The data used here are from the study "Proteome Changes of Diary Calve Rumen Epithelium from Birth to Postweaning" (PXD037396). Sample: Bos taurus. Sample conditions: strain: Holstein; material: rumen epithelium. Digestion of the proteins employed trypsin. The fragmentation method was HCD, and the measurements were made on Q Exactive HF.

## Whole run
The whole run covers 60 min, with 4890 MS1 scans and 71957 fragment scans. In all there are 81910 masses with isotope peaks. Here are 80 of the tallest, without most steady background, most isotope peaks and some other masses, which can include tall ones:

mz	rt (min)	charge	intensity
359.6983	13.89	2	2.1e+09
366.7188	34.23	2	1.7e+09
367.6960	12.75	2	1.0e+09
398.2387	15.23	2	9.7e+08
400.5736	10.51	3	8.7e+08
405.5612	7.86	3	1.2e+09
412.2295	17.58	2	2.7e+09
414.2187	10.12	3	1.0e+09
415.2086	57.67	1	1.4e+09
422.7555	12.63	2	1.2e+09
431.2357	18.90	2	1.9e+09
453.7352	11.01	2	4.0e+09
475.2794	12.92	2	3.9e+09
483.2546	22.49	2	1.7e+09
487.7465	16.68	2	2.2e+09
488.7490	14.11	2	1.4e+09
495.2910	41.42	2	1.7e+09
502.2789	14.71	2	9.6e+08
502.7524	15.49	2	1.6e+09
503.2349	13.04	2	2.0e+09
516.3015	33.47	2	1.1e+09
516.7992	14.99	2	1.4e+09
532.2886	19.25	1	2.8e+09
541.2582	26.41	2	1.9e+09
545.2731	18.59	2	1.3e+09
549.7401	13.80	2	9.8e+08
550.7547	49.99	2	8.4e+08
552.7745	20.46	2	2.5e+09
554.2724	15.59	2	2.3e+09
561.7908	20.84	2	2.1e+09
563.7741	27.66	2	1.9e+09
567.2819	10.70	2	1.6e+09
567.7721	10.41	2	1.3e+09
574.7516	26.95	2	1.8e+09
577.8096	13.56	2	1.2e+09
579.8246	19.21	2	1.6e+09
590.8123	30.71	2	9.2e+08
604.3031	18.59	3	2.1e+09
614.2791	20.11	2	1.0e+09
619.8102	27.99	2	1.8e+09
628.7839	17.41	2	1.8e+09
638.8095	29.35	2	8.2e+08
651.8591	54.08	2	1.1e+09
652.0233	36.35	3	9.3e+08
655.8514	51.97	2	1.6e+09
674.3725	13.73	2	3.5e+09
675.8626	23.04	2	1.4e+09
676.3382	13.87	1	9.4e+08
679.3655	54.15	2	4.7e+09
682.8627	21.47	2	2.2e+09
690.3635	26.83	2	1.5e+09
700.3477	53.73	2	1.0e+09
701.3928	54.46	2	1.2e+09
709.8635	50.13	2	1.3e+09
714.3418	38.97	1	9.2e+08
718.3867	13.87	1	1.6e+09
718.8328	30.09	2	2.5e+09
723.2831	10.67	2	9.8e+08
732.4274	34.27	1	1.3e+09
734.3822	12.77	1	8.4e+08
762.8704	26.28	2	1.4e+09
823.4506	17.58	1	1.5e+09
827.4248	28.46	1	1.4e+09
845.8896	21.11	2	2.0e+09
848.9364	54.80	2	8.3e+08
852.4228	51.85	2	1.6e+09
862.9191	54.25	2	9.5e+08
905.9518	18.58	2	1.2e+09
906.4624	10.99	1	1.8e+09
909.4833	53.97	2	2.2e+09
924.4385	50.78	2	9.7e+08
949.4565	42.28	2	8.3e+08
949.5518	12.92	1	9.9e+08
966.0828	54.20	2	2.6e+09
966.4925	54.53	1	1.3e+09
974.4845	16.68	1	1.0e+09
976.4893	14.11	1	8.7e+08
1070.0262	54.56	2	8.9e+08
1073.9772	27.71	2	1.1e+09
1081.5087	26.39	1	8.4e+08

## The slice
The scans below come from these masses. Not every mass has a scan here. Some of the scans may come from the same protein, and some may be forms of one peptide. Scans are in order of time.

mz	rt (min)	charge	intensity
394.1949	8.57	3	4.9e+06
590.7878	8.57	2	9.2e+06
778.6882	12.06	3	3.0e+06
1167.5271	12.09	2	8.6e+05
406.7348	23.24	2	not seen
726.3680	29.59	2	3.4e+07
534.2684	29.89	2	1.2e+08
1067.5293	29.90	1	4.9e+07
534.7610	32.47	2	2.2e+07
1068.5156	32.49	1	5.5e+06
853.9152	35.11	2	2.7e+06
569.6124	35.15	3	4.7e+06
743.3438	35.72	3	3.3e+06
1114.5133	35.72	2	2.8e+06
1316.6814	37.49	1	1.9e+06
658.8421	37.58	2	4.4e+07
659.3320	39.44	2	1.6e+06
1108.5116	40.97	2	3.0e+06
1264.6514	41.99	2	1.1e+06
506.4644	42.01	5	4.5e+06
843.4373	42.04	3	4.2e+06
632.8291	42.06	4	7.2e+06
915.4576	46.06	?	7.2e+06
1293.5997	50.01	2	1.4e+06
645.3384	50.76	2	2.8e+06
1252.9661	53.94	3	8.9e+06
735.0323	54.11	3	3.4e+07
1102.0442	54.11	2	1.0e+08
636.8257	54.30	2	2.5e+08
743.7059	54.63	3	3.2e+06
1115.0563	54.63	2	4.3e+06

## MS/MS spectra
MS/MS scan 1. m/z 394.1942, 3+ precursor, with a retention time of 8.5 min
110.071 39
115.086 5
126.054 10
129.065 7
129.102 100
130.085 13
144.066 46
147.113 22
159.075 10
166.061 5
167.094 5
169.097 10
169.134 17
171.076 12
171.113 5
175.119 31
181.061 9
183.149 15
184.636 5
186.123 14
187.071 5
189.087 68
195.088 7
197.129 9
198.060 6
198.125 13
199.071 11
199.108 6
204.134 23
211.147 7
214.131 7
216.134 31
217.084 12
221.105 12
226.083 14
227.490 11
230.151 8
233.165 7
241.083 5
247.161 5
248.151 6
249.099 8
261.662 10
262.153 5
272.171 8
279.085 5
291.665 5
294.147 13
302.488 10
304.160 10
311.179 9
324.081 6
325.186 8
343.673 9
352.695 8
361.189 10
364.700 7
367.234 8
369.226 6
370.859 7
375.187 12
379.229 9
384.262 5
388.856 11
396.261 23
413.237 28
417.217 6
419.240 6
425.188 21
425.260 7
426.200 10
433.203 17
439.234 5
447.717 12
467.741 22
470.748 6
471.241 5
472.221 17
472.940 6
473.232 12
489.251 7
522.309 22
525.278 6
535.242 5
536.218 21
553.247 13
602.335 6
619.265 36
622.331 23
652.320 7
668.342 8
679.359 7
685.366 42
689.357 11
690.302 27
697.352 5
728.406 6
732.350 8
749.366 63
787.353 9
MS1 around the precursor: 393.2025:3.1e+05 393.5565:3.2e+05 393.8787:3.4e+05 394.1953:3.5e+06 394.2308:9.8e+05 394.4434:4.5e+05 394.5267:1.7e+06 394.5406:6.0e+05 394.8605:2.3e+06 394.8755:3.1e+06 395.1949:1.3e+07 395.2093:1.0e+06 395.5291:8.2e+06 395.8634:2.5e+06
Assignment: DTSKPVQMM[Oxidation]K, 0.95
Source protein: Serpin domain-containing protein (LOC519132, E1B8B5)
Identified fragments: y1-H2O = 129.102, y1-NH3 = 130.085, y1 = 147.113, a2 = 189.087, b2-H2O = 199.071, b2 = 217.084, y2-CH4SO = 230.151, y2 = 294.147, internal PVQ = 325.186, y3-CH4SO = 361.189, y6(2+) = 375.187, y3 = 425.188, y7(2+) = 439.234, y4-CH4SO = 489.251, y4-NH3 = 536.218, y4 = 553.247, y5 = 652.320, y6-CH4SO = 685.366, y6 = 749.366

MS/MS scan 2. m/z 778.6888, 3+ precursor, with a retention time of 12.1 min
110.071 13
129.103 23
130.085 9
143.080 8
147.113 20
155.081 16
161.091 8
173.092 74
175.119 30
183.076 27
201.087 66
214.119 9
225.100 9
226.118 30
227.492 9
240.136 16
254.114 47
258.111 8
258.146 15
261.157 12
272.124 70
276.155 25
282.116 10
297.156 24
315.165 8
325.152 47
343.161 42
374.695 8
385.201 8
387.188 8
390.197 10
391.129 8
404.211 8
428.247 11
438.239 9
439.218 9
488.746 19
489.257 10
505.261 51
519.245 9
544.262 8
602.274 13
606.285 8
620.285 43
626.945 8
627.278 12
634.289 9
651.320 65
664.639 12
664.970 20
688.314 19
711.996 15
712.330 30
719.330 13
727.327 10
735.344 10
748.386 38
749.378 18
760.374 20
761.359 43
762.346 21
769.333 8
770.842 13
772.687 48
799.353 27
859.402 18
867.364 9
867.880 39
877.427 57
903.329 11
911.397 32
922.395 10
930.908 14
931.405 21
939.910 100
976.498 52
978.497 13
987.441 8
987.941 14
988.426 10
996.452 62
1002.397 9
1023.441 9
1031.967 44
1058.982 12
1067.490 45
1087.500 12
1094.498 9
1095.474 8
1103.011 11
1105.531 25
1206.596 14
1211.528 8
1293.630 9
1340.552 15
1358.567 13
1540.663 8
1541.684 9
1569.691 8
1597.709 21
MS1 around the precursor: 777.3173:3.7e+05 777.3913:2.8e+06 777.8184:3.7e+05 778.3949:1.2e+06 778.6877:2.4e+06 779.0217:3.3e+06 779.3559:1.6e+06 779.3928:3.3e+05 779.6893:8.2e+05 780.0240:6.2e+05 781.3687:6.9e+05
Assignment: EAAALGSHGSC[Carbamidomethyl]STEVEKDTQEK, 0.99
Source protein: V-type proton ATPase subunit G 1 (ATP6V1G1, P79251)
Identified fragments: immonium H = 110.071, y1-H2O = 129.103, y1-NH3 = 130.085, internal AA = 143.080, y1 = 147.113, a2 = 173.092, b2-H2O = 183.076, b2 = 201.087, internal AAA = 214.119, internal SH = 225.100, b3-H2O = 254.114, internal QE = 258.111, y2-H2O = 258.146, b3 = 272.124, y2 = 276.155, a4 = 315.165, b4-H2O = 325.152, b4 = 343.161, y6(2+) = 374.695, y3-NH3 = 387.188, y3 = 404.211, b5-H2O = 438.239, y7(2+) = 439.218, y8(2+) = 488.746, y4 = 505.261, y9-H2O(2+) = 544.262, y5-H2O = 602.274, y5 = 620.285, y19(3+) = 688.314, y20(3+) = 711.996, y20(3+) iso1 = 712.330, y12(2+) = 727.327, y6 = 748.386, y13(2+) = 770.842, precursor-H2O(3+) = 772.687, y14(2+) = 799.353, y7-H2O = 859.402, y15(2+) = 867.880, y7 = 877.427, y16(2+) = 911.397, y17-H2O(2+) = 930.908, y17-NH3(2+) = 931.405, y17(2+) = 939.910, y8 = 976.498, y18-H2O(2+) = 987.441, y18-NH3(2+) = 987.941, y18(2+) = 996.452, b11-H2O = 1023.441, y19(2+) = 1031.967, y20-NH3(2+) = 1058.982, y20(2+) = 1067.490, y21(2+) = 1103.011, y9 = 1105.531, y10 = 1206.596, b13-H2O = 1211.528, y11 = 1293.630, b14-H2O = 1340.552, b14 = 1358.567, y13 = 1540.663, y14 = 1597.709

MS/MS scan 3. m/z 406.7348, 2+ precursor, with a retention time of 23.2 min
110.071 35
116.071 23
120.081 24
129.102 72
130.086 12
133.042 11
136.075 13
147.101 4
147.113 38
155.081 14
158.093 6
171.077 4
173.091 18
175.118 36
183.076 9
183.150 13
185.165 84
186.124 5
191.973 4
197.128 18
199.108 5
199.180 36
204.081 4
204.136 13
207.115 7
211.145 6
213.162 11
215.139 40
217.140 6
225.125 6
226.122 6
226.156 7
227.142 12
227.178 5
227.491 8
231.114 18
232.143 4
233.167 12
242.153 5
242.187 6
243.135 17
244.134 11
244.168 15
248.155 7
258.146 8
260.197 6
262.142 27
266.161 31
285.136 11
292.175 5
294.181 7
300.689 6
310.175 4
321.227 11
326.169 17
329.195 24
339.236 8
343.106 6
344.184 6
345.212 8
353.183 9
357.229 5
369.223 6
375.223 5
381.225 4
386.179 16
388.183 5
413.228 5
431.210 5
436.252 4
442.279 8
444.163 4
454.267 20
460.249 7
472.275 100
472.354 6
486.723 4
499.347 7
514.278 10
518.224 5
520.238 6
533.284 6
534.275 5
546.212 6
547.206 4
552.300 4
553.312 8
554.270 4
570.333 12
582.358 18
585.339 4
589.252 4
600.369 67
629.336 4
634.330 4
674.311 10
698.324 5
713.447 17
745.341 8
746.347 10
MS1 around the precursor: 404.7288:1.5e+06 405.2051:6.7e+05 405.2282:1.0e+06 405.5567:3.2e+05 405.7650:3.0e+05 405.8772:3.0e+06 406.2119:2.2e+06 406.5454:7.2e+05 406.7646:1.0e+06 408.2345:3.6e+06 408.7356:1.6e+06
Assignment: ELQIPGR, 0.45; ELQLPGR, 0.45
Leucine and isoleucine cannot be told apart here.
Source protein: Caspase-8 (CASP8, Q2LGB8)
Identified fragments under the best match: y1-NH3 = 158.093, y1 = 175.118, a2 = 215.139, b2-H2O = 225.125, y2 = 232.143, b2 = 243.135, y3 = 329.195, b3-H2O = 353.183, y4 = 442.279, y5-NH3 = 553.312, y5 = 570.333

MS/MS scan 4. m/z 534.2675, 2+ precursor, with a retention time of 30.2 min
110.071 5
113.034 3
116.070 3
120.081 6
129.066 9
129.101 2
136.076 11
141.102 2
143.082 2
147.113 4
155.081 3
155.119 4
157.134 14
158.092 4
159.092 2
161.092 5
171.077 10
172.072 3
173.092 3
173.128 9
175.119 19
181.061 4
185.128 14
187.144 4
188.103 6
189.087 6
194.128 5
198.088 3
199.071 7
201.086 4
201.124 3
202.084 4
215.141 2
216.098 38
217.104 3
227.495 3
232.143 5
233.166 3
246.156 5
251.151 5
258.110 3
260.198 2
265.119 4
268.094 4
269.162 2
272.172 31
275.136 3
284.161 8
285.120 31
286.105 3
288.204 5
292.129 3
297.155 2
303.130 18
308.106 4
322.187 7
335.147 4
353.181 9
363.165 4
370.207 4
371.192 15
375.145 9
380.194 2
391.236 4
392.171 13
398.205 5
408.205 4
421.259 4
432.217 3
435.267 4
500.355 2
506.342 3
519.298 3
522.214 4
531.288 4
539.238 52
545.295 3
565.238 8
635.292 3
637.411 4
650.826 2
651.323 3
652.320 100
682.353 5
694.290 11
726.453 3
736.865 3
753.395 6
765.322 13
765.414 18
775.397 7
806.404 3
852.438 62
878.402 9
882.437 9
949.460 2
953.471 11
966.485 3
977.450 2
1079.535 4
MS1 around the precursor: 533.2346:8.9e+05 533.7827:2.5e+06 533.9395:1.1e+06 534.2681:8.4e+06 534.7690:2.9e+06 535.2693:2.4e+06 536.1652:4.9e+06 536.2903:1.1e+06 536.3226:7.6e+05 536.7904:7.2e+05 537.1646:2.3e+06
Assignment: TNSILFC[Carbamidomethyl]GR, 0.99
Source protein: Serpin domain-containing protein (LOC519132, E1B8B5)
Identified fragments: immonium F = 120.081, y1-NH3 = 158.092, internal SI-CO = 173.128, y1 = 175.119, a2 = 188.103, b2-H2O = 198.088, b2-NH3 = 199.071, internal SI = 201.124, internal NS = 202.084, b2 = 216.098, b2 iso1 = 217.104, y2 = 232.143, a3 = 275.136, b3-H2O = 285.120, b3-NH3 = 286.105, b3 = 303.130, internal FC[Carbamidomethyl] = 308.106, y3-NH3 = 375.145, y3 = 392.171, b4-H2O = 398.205, y4-NH3 = 522.214, y4 = 539.238, y5-NH3 = 635.292, y5 = 652.320, y6 = 765.414, y7 = 852.438, y8-NH3 = 949.460, y8 = 966.485

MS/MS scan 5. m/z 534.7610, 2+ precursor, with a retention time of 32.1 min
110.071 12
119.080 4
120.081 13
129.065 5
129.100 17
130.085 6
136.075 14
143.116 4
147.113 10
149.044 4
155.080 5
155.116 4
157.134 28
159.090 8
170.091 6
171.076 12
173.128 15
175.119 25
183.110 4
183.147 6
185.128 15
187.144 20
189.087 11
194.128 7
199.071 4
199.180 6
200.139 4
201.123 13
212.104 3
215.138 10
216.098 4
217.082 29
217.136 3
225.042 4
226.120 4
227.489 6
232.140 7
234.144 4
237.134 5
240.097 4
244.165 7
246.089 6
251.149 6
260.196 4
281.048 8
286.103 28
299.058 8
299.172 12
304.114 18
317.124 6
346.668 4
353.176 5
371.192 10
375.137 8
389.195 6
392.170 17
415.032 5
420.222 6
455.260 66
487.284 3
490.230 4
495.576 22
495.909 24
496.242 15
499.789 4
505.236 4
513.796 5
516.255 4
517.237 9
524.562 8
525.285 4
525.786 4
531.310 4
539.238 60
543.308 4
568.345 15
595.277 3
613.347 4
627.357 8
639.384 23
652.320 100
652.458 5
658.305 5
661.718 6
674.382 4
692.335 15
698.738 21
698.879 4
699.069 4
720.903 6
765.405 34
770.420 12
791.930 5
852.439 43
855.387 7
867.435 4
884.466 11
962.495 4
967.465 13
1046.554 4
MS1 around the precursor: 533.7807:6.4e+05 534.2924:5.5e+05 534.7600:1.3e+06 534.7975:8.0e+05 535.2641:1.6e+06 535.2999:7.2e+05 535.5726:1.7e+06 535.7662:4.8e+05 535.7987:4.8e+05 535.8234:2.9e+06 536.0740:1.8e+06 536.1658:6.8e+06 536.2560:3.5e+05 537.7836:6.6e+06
Relative to scan 4, the neutral mass is about 0.99 Da heavier. The peaks in common include scan 4's y1, y2, y3, y4, y5, y6 and y7. Moved by the same mass: scan 4's b2 to 217.082, b3 to 304.114, y8 to 967.465.
Assignment: TN[Deamidated]SILFC[Carbamidomethyl]GR, 0.99
Source protein: Serpin domain-containing protein (LOC519132, E1B8B5)
Identified fragments: immonium F = 120.081, y1 = 175.119, a2 = 189.087, b2-H2O = 199.071, b2 = 217.082, y2 = 232.140, b3-H2O = 286.103, b3 = 304.114, y3 = 392.170, y4 = 539.238, y5 = 652.320, y6 = 765.405, y7 = 852.439, y8 = 967.465

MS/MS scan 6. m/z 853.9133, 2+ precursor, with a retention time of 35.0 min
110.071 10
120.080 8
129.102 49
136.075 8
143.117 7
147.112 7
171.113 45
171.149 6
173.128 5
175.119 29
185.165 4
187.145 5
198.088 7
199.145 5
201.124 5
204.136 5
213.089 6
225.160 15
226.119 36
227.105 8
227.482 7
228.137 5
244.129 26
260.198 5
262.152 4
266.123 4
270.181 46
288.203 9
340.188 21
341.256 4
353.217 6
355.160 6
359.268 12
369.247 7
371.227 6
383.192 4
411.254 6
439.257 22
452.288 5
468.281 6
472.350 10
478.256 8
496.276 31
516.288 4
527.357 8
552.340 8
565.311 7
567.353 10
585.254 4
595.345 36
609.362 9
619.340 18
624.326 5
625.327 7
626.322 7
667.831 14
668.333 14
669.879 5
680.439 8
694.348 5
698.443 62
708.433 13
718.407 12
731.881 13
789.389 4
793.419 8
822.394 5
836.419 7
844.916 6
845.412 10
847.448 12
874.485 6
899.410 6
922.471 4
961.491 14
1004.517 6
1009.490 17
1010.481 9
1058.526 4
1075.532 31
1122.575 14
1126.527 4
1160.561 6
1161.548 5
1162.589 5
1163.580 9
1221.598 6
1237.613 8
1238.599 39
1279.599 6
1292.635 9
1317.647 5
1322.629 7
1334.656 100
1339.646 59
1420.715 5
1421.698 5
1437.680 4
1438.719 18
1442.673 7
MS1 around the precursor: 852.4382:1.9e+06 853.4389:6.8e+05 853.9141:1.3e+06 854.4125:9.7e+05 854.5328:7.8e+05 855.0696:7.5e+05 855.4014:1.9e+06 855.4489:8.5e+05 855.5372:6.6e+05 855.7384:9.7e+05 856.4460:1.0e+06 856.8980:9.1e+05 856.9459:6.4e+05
Assignment: [Acetyl]-SDKPDLSEVEKFDR, 0.99
Source protein: Thymosin beta (A0A3Q1LTD7)
Identified fragments: immonium F = 120.080, y1 = 175.119, b3-H2O = 355.160, y4 = 565.311, b5 = 585.254, y11(2+) = 667.831, y11(2+) iso1 = 668.333, y5 = 694.348, y12(2+) = 731.881, y13(2+) = 789.389, y6 = 793.419, precursor-H2O(2+) = 844.916, precursor-NH3(2+) = 845.412, y7 = 922.471, y8 = 1009.490, y9 = 1122.575, y10 = 1237.613, y11-NH3 = 1317.647, y11 = 1334.656
Looks chimeric with: VAVVTYNNEVTTEIR (2+), giving b2 = 171.113, b3 = 270.181, y2 = 288.203, b4 = 369.247, y5 = 619.340, y6 = 718.407, y7 = 847.448, y8 = 961.491, y9 = 1075.532, y10 = 1238.599, y11 = 1339.646, y12 = 1438.719

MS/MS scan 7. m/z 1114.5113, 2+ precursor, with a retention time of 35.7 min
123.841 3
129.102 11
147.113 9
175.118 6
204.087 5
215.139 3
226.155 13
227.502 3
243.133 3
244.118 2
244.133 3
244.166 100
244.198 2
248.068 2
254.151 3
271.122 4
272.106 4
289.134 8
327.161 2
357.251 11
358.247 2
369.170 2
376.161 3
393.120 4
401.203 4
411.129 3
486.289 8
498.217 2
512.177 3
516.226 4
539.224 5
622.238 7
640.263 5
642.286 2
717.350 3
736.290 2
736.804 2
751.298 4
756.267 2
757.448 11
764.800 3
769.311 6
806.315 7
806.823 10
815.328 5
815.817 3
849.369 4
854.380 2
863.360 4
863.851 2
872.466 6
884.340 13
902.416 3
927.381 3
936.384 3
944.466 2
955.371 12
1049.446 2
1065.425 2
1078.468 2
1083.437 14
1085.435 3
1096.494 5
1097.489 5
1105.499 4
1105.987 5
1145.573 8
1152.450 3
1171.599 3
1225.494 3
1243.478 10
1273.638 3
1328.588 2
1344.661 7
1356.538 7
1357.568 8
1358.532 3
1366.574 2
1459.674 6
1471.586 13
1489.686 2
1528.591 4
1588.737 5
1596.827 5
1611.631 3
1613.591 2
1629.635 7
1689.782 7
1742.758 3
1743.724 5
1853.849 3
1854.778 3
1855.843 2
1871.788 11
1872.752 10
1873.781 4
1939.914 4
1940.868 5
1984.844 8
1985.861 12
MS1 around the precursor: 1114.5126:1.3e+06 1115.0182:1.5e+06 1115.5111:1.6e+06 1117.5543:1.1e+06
Assignment: KC[Carbamidomethyl]SYTEDAQC[Carbamidomethyl]IDGTIEIPK, 0.99
Source protein: Beta-2-glycoprotein 1 (APOH, P17690)
Identified fragments: y1-H2O = 129.102, y1 = 147.113, internal TI = 215.139, y2-H2O = 226.155, internal IE = 243.133, y2 = 244.166, internal C[Carbamidomethyl]S = 248.068, b2-H2O = 271.122, b2-NH3 = 272.106, b2 = 289.134, y3 = 357.251, b3 = 376.161, internal C[Carbamidomethyl]SY-H2O = 393.120, internal GTIE = 401.203, internal C[Carbamidomethyl]SY = 411.129, y4 = 486.289, internal C[Carbamidomethyl]SYT = 512.177, b4 = 539.224, b10(2+) = 622.238, b5 = 640.263, b12(2+) = 736.290, b6-H2O = 751.298, y7 = 757.448, b13(2+) = 764.800, b6 = 769.311, b14-H2O(2+) = 806.315, b14-NH3(2+) = 806.823, b14(2+) = 815.328, b15-NH3(2+) = 863.360, y8 = 872.466, b7 = 884.340, b16-H2O(2+) = 927.381, b16(2+) = 936.384, b8 = 955.371, b9-H2O = 1065.425, b9 = 1083.437, precursor-H2O(2+) = 1105.499, precursor-NH3(2+) = 1105.987, y10 = 1145.573, b10 = 1243.478, y11 = 1273.638, y12 = 1344.661, b11 = 1356.538, y13 = 1459.674, b12 = 1471.586, b13 = 1528.591, y14 = 1588.737, b14-H2O = 1611.631, b14 = 1629.635, y15 = 1689.782, b15 = 1742.758, b16-NH3 = 1854.778, b16 = 1871.788, y17 = 1939.914, b17 = 1984.844, b17 iso1 = 1985.861

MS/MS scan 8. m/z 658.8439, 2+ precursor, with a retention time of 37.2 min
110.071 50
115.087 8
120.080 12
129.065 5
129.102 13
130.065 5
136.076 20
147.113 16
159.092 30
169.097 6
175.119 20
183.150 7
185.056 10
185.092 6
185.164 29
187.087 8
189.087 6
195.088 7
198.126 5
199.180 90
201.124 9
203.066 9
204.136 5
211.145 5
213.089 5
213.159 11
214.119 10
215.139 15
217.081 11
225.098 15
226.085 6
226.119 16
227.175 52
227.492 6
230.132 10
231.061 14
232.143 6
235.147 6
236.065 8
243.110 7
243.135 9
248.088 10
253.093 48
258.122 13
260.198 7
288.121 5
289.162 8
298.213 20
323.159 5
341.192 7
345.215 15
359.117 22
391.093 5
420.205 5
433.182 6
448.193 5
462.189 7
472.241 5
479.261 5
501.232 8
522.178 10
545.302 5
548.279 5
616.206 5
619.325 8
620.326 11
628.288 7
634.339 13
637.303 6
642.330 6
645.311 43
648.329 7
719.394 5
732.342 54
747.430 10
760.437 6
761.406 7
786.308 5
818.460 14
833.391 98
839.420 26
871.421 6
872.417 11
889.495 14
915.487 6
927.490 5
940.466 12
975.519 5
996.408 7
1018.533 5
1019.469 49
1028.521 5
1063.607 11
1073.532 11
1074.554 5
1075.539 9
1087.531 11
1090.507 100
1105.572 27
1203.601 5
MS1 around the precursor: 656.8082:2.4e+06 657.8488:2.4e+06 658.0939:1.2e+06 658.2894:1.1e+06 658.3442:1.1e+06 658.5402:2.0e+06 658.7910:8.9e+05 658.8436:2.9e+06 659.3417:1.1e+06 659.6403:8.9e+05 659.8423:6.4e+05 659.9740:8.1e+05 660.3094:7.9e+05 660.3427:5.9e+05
Assignment: LIAWTSPQNMR, 0.99
Source protein: Serpin domain-containing protein (LOC519132, E1B8B5)
Identified fragments: immonium W = 159.092, y1 = 175.119, internal SP = 185.092, internal TS = 189.087, a2 = 199.180, internal PQ = 226.119, b2 = 227.175, internal QN = 243.110, internal AW = 258.122, b3 = 298.213, y5(2+) = 323.159, y3 = 420.205, y8-H2O(2+) = 501.232, y5-NH3 = 628.288, y5 = 645.311, y6 = 732.342, y7 = 833.391, y8 = 1019.469, y9 = 1090.507, y10 = 1203.601

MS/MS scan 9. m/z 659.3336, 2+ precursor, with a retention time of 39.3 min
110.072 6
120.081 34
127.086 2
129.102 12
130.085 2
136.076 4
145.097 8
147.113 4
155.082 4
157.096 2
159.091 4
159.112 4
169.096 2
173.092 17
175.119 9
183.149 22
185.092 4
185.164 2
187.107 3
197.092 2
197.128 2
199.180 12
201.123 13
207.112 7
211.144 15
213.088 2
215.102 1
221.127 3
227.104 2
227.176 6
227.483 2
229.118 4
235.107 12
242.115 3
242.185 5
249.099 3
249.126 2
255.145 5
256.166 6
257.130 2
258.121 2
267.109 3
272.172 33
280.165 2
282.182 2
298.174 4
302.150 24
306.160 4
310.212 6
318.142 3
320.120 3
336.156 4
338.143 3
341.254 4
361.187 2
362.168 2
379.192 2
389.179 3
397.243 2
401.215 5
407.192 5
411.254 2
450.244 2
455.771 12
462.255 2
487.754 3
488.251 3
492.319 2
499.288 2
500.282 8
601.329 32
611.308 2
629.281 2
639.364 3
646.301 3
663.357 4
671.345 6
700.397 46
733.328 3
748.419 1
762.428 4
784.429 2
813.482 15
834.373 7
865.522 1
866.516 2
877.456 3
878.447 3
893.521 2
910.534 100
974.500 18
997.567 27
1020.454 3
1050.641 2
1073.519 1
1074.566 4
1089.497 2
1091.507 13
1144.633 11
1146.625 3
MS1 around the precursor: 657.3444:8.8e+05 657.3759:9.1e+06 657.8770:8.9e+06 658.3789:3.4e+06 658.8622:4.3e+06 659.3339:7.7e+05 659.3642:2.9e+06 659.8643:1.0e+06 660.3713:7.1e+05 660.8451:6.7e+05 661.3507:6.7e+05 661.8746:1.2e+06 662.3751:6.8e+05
Compared with scan 8, this peptide measures about 0.98 Da heavier. Recurring here: scan 8's b2 and y1. Shifted by that mass: scan 8's y5 to 646.301, y6 to 733.328, y7 to 834.373, y8 to 1020.454, y9 to 1091.507.
Assignment: LIAWTSPQN[Deamidated]MR, 0.70; LIAWTSPQ[Deamidated]NMR, 0.15
The site of the modification is ambiguous.
Source protein: Serpin domain-containing protein (LOC519132, E1B8B5)
Identified fragments under the best match: immonium W = 159.091, y1 = 175.119, a2 = 199.180, b2 = 227.176, y2 = 306.160, y5-NH3 = 629.281, y5 = 646.301, y6 = 733.328, y7 = 834.373, y8 = 1020.454, y9 = 1091.507

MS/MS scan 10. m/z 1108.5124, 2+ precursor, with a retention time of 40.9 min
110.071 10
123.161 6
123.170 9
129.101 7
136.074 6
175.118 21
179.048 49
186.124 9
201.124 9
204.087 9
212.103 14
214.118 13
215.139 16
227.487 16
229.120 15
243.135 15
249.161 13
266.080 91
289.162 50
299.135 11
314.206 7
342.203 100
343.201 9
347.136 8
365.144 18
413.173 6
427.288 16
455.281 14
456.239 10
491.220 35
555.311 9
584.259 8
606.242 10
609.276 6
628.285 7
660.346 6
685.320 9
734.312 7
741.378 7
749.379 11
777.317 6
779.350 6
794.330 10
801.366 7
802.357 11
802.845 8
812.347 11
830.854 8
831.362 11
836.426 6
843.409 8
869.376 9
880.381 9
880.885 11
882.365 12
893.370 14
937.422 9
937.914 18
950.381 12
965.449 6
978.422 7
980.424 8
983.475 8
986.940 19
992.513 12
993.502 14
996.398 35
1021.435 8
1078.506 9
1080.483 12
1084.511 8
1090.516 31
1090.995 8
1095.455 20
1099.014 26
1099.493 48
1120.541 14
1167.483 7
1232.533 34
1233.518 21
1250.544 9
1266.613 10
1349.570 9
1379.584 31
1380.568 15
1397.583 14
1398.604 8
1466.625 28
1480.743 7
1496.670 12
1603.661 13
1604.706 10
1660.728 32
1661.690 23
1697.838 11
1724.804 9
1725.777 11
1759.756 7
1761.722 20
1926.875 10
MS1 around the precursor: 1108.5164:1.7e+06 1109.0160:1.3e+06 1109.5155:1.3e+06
Assignment: LDIIPNSGGPGSSAGPNSTEVSC[Carbamidomethyl], 0.90
Source protein: Protein NDRG1 (NDRG1, Q3SYX0)
Identified fragments: y1 = 179.048, a2 = 201.124, internal GGP = 212.103, b2 = 229.120, y2 = 266.080, internal PNS = 299.135, a3 = 314.206, b3 = 342.203, y3-H2O = 347.136, y3 = 365.144, a4 = 427.288, b4 = 455.281, y8 = 893.370, y9 = 950.381, y10 = 1021.435, precursor-H2O(2+) = 1099.493, b14 = 1266.613, y14 = 1349.570, y19 = 1761.722
Looks chimeric with: EIVNVGHSFHVNFEDSDNR (2+), giving y1 = 175.118, b2 = 243.135, y2 = 289.162, y4 = 491.220, b5 = 555.311, b8 = 836.426, y8 = 996.398, y10 = 1232.533, y12 = 1466.625, b15 = 1724.804

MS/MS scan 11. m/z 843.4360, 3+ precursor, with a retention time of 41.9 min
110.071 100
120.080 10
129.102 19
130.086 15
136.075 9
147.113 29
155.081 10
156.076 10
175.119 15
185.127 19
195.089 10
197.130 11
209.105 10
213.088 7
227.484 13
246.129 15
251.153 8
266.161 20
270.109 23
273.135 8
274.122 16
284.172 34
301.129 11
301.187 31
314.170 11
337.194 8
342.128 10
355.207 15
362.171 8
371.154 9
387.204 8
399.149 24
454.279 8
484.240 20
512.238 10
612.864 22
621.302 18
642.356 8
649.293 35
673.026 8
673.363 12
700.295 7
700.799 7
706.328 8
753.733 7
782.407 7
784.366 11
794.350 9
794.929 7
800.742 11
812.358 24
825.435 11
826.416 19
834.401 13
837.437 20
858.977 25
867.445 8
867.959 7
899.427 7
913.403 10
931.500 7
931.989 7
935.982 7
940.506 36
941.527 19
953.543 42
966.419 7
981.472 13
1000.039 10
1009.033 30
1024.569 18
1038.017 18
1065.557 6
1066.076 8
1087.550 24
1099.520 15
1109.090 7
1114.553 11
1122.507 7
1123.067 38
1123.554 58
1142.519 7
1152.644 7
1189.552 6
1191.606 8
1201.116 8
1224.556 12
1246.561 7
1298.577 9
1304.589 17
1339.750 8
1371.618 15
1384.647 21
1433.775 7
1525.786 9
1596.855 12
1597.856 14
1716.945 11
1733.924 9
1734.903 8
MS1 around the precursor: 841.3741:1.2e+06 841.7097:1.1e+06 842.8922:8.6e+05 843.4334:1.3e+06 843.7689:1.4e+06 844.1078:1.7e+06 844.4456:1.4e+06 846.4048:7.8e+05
Assignment: GPDELHYTYLDTFGRPVIVAHK, 0.90; PGDELHYTYLDTFGRPVIVAHK, 0.05
These differ by one swap of neighbours.
Source protein: Dolichyl-diphosphooligosaccharide--protein glycosyltransferase subunit 1 (RPN1, A0AAA9TFB6)
Identified fragments under the best match: immonium H = 110.071, immonium F = 120.080, y1-H2O = 129.102, y1-NH3 = 130.086, immonium Y = 136.075, y1 = 147.113, b2 = 155.081, internal PV = 197.130, internal AH = 209.105, internal PD = 213.088, y2-H2O = 266.161, b3 = 270.109, internal HY-CO = 273.135, y2 = 284.172, internal HY = 301.129, internal PDE = 342.128, y3 = 355.207, a4 = 371.154, b4 = 399.149, y4 = 454.279, a5 = 484.240, b5 = 512.238, y11(2+) = 612.864, a6 = 621.302, b6 = 649.293, y19(3+) = 753.733, a7 = 784.366, b7-H2O = 794.350, b7 = 812.358, precursor-H2O(3+) = 837.437, y15(2+) = 858.977, b8 = 913.403, y16-H2O(2+) = 931.500, y16-NH3(2+) = 931.989, y16(2+) = 940.506, b17(2+) = 981.472, y17-H2O(2+) = 1000.039, y17(2+) = 1009.033, b18(2+) = 1038.017, b19(2+) = 1087.550, b20-NH3(2+) = 1114.553, b20(2+) = 1123.067, b10 = 1189.552, b21(2+) = 1191.606, b11 = 1304.589, y12 = 1339.750, y15 = 1716.945

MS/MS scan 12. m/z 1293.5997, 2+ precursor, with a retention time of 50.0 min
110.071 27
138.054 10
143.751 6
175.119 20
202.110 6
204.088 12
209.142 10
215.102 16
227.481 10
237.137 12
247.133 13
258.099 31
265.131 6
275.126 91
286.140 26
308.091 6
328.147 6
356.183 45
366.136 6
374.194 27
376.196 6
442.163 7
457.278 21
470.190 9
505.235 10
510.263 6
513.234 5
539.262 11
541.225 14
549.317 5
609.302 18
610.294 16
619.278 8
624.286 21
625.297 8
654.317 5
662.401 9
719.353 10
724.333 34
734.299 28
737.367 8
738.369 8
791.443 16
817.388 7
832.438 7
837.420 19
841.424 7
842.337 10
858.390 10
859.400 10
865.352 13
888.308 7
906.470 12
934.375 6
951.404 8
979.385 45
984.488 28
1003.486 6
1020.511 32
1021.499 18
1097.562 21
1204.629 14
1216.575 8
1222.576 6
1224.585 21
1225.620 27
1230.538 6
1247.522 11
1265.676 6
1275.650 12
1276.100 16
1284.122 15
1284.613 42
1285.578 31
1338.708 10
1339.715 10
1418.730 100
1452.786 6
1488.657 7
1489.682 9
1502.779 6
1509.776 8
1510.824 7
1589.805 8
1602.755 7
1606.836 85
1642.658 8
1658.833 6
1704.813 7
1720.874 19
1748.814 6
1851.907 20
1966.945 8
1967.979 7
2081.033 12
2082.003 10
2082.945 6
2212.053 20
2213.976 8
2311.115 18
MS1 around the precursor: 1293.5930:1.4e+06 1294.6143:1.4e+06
Assignment: HHVMNDMNPGNLQLFINAYNSR via the M+1 peak, 0.90
Source protein: a variant or close relative of Protein NDRG1 (NDRG1, Q3SYX0)
Identified fragments: immonium H = 110.071, y1 = 175.119, internal HV = 237.137, a2 = 247.133, b2 = 275.126, b3-H2O = 356.183, b3 = 374.194, y3 = 376.196, b4 = 505.235, y4 = 539.262, y5 = 610.294, b5 = 619.278, y6 = 724.333, b6 = 734.299, y7 = 837.420, b7 = 865.352, b8 = 979.385, y8 = 984.488, y9 = 1097.562, y21(2+) = 1224.585, y10 = 1225.620, b11 = 1247.522, precursor-H2O(2+) = 1284.122, precursor-NH3(2+) = 1284.613, y11 = 1338.708, y11 iso1 = 1339.715, y12 = 1452.786, b13 = 1488.657, y13 = 1509.776, y14-NH3 = 1589.805, y14 = 1606.836, y15 = 1720.874, b15 = 1748.814, y16 = 1851.907, y17 = 1966.945, y19 = 2212.053, y20 = 2311.115

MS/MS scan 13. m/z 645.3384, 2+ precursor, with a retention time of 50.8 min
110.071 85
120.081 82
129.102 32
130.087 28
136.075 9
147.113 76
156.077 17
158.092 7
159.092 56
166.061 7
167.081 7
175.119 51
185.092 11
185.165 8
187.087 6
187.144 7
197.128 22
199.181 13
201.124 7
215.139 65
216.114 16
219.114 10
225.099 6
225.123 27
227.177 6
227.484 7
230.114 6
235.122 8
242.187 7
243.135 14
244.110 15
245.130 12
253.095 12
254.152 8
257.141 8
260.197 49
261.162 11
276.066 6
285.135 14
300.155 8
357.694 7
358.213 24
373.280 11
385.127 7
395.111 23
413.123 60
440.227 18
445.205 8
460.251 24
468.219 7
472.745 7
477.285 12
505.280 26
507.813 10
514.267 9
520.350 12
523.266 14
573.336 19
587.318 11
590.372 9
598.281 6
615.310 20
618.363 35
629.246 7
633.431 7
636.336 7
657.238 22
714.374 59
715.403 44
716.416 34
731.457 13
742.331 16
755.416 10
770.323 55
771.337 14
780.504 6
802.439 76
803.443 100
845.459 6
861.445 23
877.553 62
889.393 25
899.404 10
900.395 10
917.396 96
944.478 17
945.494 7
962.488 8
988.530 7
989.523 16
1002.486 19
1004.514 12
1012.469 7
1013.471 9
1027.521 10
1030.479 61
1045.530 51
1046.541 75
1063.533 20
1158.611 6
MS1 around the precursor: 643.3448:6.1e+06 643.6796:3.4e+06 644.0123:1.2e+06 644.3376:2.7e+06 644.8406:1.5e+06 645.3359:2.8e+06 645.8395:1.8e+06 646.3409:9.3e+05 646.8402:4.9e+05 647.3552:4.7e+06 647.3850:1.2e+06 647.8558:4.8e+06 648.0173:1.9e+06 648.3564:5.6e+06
Assignment: C[Carbamidomethyl]DHPFLFLIK, 0.99
Source protein: Serpin domain-containing protein (LOC519132, E1B8B5)
Identified fragments: immonium H = 110.071, immonium F = 120.081, y1-H2O = 129.102, y1-NH3 = 130.087, y1 = 147.113, y2-H2O = 242.187, y2 = 260.197, b2 = 276.066, internal PFL = 358.213, y3 = 373.280, a3 = 385.127, b3-H2O = 395.111, b3 = 413.123, internal PFLF = 505.280, y8(2+) = 507.813, y4 = 520.350, internal PFLFL = 618.363, a5 = 629.246, y5 = 633.431, precursor-H2O(2+) = 636.336, b5 = 657.238, a6 = 742.331, b6 = 770.323, y6 = 780.504, y7 = 877.553, b7 = 917.396, a8 = 1002.486, b8-H2O = 1012.469, b8-H2O iso1 = 1013.471, b8 = 1030.479
Looks chimeric with: ELGWSAALGLDR (2+), giving y1 = 175.119, b2 = 243.135, b3 = 300.155, y4 = 460.251, y5 = 573.336, y8 = 802.439

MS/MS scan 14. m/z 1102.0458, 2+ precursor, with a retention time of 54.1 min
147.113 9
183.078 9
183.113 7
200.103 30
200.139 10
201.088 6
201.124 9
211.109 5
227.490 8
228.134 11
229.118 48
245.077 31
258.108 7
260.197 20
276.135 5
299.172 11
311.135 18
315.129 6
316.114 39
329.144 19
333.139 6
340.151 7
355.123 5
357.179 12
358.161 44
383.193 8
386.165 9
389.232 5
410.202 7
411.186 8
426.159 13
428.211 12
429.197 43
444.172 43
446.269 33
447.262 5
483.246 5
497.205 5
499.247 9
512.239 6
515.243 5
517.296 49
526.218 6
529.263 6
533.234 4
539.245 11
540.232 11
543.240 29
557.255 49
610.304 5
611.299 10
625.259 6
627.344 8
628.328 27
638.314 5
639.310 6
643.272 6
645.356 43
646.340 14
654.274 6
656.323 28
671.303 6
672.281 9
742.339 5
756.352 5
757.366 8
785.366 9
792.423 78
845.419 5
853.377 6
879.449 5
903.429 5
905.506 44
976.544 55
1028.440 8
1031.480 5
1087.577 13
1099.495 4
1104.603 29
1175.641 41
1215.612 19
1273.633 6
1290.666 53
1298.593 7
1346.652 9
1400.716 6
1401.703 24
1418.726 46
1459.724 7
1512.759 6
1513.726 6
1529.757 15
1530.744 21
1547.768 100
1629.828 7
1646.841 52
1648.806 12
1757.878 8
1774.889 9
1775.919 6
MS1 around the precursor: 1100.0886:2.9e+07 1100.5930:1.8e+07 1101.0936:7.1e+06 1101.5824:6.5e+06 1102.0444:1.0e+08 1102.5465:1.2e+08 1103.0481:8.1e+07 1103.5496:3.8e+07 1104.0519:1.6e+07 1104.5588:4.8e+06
Assignment: IDEAQVEQDAQALFQAGELK, 0.99
Source protein: Annexin A5 (ANXA5, P81287)
Identified fragments: y1 = 147.113, internal EA-H2O = 183.078, internal AQ = 200.103, internal QV-CO = 200.139, internal EA = 201.088, a2 = 201.124, b2-H2O = 211.109, internal QV = 228.134, b2 = 229.118, internal DE = 245.077, internal EQ = 258.108, y2 = 260.197, internal FQ = 276.135, internal AQV = 299.172, internal EAQ-H2O = 311.135, internal QDA = 315.129, internal DEA = 316.114, internal EAQ = 329.144, b3-H2O = 340.151, internal QVE = 357.179, b3 = 358.161, internal DAQA = 386.165, b4-H2O = 411.186, internal EAQV = 428.211, b4 = 429.197, internal DEAQ = 444.172, y5 = 517.296, a5 = 529.263, b5-H2O = 539.245, b5-NH3 = 540.232, b5 = 557.255, y6-H2O = 627.344, y6-NH3 = 628.328, b6-H2O = 638.314, y6 = 645.356, b6 = 656.323, b7 = 785.366, y7 = 792.423, y8 = 905.506, y9 = 976.544, y10-NH3 = 1087.577, b10 = 1099.495, y10 = 1104.603, y11 = 1175.641, y12-NH3 = 1273.633, y12 = 1290.666, b12 = 1298.593, y13-H2O = 1400.716, y13-NH3 = 1401.703, y13 = 1418.726, y14-H2O = 1529.757, y14-NH3 = 1530.744, y14 = 1547.768, y15 = 1646.841, y16-NH3 = 1757.878, y16 = 1774.889

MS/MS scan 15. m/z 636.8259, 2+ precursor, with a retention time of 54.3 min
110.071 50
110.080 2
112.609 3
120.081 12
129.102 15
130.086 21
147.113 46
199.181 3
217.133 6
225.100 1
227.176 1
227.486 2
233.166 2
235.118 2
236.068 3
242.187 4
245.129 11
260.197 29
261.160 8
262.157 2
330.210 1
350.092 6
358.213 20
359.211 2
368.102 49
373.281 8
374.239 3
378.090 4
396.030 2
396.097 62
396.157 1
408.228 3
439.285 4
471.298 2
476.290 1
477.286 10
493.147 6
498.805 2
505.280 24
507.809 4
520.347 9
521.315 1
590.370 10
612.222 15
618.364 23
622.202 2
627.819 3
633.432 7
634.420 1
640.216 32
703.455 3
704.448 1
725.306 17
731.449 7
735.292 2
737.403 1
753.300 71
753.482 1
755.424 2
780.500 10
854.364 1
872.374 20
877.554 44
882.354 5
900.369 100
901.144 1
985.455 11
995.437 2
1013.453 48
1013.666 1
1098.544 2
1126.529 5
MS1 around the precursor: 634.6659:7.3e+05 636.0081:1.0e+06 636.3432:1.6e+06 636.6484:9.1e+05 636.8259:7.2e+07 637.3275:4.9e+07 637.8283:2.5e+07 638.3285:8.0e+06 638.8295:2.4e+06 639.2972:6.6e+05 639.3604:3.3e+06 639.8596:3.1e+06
Relative to scan 13, the neutral mass is about 17.02 Da lighter. Recurring here: scan 13's y1, y2, y3, y4, y5, y6, y7 and y8(2+). Moved by the same mass: that scan's b3 to 396.097, b5 to 640.216, b6 to 753.300, b7 to 900.369, b8 to 1013.453.
Assignment: C[Pyro-carbamidomethyl]DHPFLFLIK, 0.75
Source protein: Serpin domain-containing protein (LOC519132, E1B8B5), if the peptide is right
Identified fragments: immonium H = 110.071, immonium F = 120.081, y1-H2O = 129.102, y1-NH3 = 130.086, y1 = 147.113, internal LI-CO = 199.181, internal PF-CO = 217.133, internal LI = 227.176, internal FL-CO = 233.166, internal HP = 235.118, y2-H2O = 242.187, internal PF = 245.129, y2 = 260.197, internal FL = 261.160, internal PFL = 358.213, a3 = 368.102, y3 = 373.281, b3-H2O = 378.090, b3 = 396.097, internal FLF = 408.228, y7(2+) = 439.285, b4 = 493.147, internal PFLF = 505.280, y8(2+) = 507.809, y4 = 520.347, internal FLFL = 521.315, a5 = 612.222, internal PFLFL = 618.364, b5-H2O = 622.202, precursor-H2O(2+) = 627.819, y5 = 633.432, b5 = 640.216, a6 = 725.306, internal PFLFLI = 731.449, b6-H2O = 735.292, b6 = 753.300, y6 = 780.500, a7 = 872.374, y7 = 877.554, b7-H2O = 882.354, b7 = 900.369, a8 = 985.455, b8-H2O = 995.437, b8 = 1013.453, a9 = 1098.544, b9 = 1126.529

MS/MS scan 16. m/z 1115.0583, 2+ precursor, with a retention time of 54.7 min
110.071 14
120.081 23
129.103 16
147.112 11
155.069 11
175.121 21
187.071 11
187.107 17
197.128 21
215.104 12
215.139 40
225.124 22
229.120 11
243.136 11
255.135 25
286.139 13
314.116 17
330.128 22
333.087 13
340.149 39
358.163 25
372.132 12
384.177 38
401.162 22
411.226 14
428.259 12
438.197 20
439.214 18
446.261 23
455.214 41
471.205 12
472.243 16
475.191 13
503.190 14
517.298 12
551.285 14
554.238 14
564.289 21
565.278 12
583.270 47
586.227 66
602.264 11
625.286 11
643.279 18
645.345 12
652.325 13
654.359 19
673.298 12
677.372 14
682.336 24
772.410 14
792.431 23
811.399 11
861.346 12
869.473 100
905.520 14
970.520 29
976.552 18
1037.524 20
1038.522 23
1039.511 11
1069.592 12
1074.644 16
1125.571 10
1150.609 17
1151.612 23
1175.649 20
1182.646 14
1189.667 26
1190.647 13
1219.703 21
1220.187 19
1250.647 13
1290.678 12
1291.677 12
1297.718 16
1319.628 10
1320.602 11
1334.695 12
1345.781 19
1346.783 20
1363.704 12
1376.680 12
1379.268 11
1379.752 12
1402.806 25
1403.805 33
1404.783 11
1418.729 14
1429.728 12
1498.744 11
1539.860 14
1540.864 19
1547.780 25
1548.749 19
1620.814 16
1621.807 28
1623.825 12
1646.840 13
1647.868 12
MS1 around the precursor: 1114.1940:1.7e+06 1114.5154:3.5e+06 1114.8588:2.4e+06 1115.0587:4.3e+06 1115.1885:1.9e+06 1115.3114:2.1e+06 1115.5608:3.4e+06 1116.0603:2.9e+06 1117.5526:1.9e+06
Relative to scan 14, this peptide measures about 26.02 Da heavier. Shared peaks include scan 14's y7, y8, y9, y11, y12, y13, y14 and y15. Shifted by that mass: scan 14's b3 to 384.177, b4 to 455.214, b5 to 583.270, b6 to 682.336, b7 to 811.399.
Assignment: [Delta:H(2)C(2)]-IDEAQVEQDAQALFQAGELK, 0.90
Source protein: Annexin A5 (ANXA5, P81287)
Identified fragments: immonium F = 120.081, y1-H2O = 129.103, y1 = 147.112, b2 = 255.135, b3 = 384.177, y4-H2O = 428.259, y4 = 446.261, b4 = 455.214, y5 = 517.298, b5 = 583.270, y6 = 645.345, b6 = 682.336, y7 = 792.431, b7 = 811.399, y8 = 905.520, y9 = 976.552, y11 = 1175.649, y12 = 1290.678, y12 iso1 = 1291.677, y13 = 1418.729, y14 = 1547.780, y15 = 1646.840

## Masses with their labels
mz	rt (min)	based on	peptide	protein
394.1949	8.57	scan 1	DTSKPVQMM[Oxidation]K	Serpin domain-containing protein (E1B8B5)
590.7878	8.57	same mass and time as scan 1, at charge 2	DTSKPVQMM[Oxidation]K	Serpin domain-containing protein (E1B8B5)
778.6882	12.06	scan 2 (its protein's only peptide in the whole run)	EAAALGSHGSC[Carbamidomethyl]STEVEKDTQEK	ATP6V1G1 (rests on one peptide)
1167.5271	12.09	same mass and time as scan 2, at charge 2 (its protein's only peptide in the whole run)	EAAALGSHGSC[Carbamidomethyl]STEVEKDTQEK	ATP6V1G1 (rests on one peptide)
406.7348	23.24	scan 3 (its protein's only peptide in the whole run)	ELQIPGR (I or L uncertain)	CASP8 (rests on one peptide)
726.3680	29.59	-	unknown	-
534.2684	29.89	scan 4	TNSILFC[Carbamidomethyl]GR	Serpin domain-containing protein (E1B8B5)
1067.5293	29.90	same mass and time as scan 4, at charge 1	TNSILFC[Carbamidomethyl]GR	Serpin domain-containing protein (E1B8B5)
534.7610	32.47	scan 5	TN[Deamidated]SILFC[Carbamidomethyl]GR	Serpin domain-containing protein (E1B8B5)
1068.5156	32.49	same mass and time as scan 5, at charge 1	TN[Deamidated]SILFC[Carbamidomethyl]GR	Serpin domain-containing protein (E1B8B5)
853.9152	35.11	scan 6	[Acetyl]-SDKPDLSEVEKFDR	Thymosin beta (A0A3Q1LTD7)
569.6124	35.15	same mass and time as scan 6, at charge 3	[Acetyl]-SDKPDLSEVEKFDR	Thymosin beta (A0A3Q1LTD7)
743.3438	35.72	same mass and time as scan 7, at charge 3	KC[Carbamidomethyl]SYTEDAQC[Carbamidomethyl]IDGTIEIPK	APOH
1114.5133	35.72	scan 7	KC[Carbamidomethyl]SYTEDAQC[Carbamidomethyl]IDGTIEIPK	APOH
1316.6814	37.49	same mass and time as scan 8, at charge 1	LIAWTSPQNMR	Serpin domain-containing protein (E1B8B5)
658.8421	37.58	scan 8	LIAWTSPQNMR	Serpin domain-containing protein (E1B8B5)
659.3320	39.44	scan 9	LIAWTSPQN[Deamidated]MR (site uncertain)	Serpin domain-containing protein (E1B8B5)
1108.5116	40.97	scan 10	LDIIPNSGGPGSSAGPNSTEVSC[Carbamidomethyl]	NDRG1
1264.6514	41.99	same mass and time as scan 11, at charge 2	GPDELHYTYLDTFGRPVIVAHK	RPN1
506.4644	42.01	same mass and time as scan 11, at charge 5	GPDELHYTYLDTFGRPVIVAHK	RPN1
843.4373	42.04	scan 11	GPDELHYTYLDTFGRPVIVAHK	RPN1
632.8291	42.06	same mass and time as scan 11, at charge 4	GPDELHYTYLDTFGRPVIVAHK	RPN1
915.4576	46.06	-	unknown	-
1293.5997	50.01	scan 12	HHVMNDMNPGNLQLFINAYNSR via the M+1 peak	a variant or close relative of NDRG1
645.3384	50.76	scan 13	C[Carbamidomethyl]DHPFLFLIK	Serpin domain-containing protein (E1B8B5)
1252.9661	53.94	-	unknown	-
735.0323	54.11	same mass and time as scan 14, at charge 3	IDEAQVEQDAQALFQAGELK	ANXA5
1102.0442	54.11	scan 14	IDEAQVEQDAQALFQAGELK	ANXA5
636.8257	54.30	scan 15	C[Pyro-carbamidomethyl]DHPFLFLIK (uncertain)	Serpin domain-containing protein (E1B8B5), if the peptide is right
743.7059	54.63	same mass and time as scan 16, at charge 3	[Delta:H(2)C(2)]-IDEAQVEQDAQALFQAGELK	ANXA5
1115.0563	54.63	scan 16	[Delta:H(2)C(2)]-IDEAQVEQDAQALFQAGELK	ANXA5

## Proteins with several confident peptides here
- Scans 1, 4, 5, 8, 9 and 13: 4 peptides of Serpin domain-containing protein (LOC519132, E1B8B5). These scans cover residues 204-213, 265-275, 364-373 and 377-385 of its 389 residues. Scan 15 may belong here too.
- Scans 10 and 12: 2 peptides of Protein NDRG1 (NDRG1, Q3SYX0) or of its close relatives.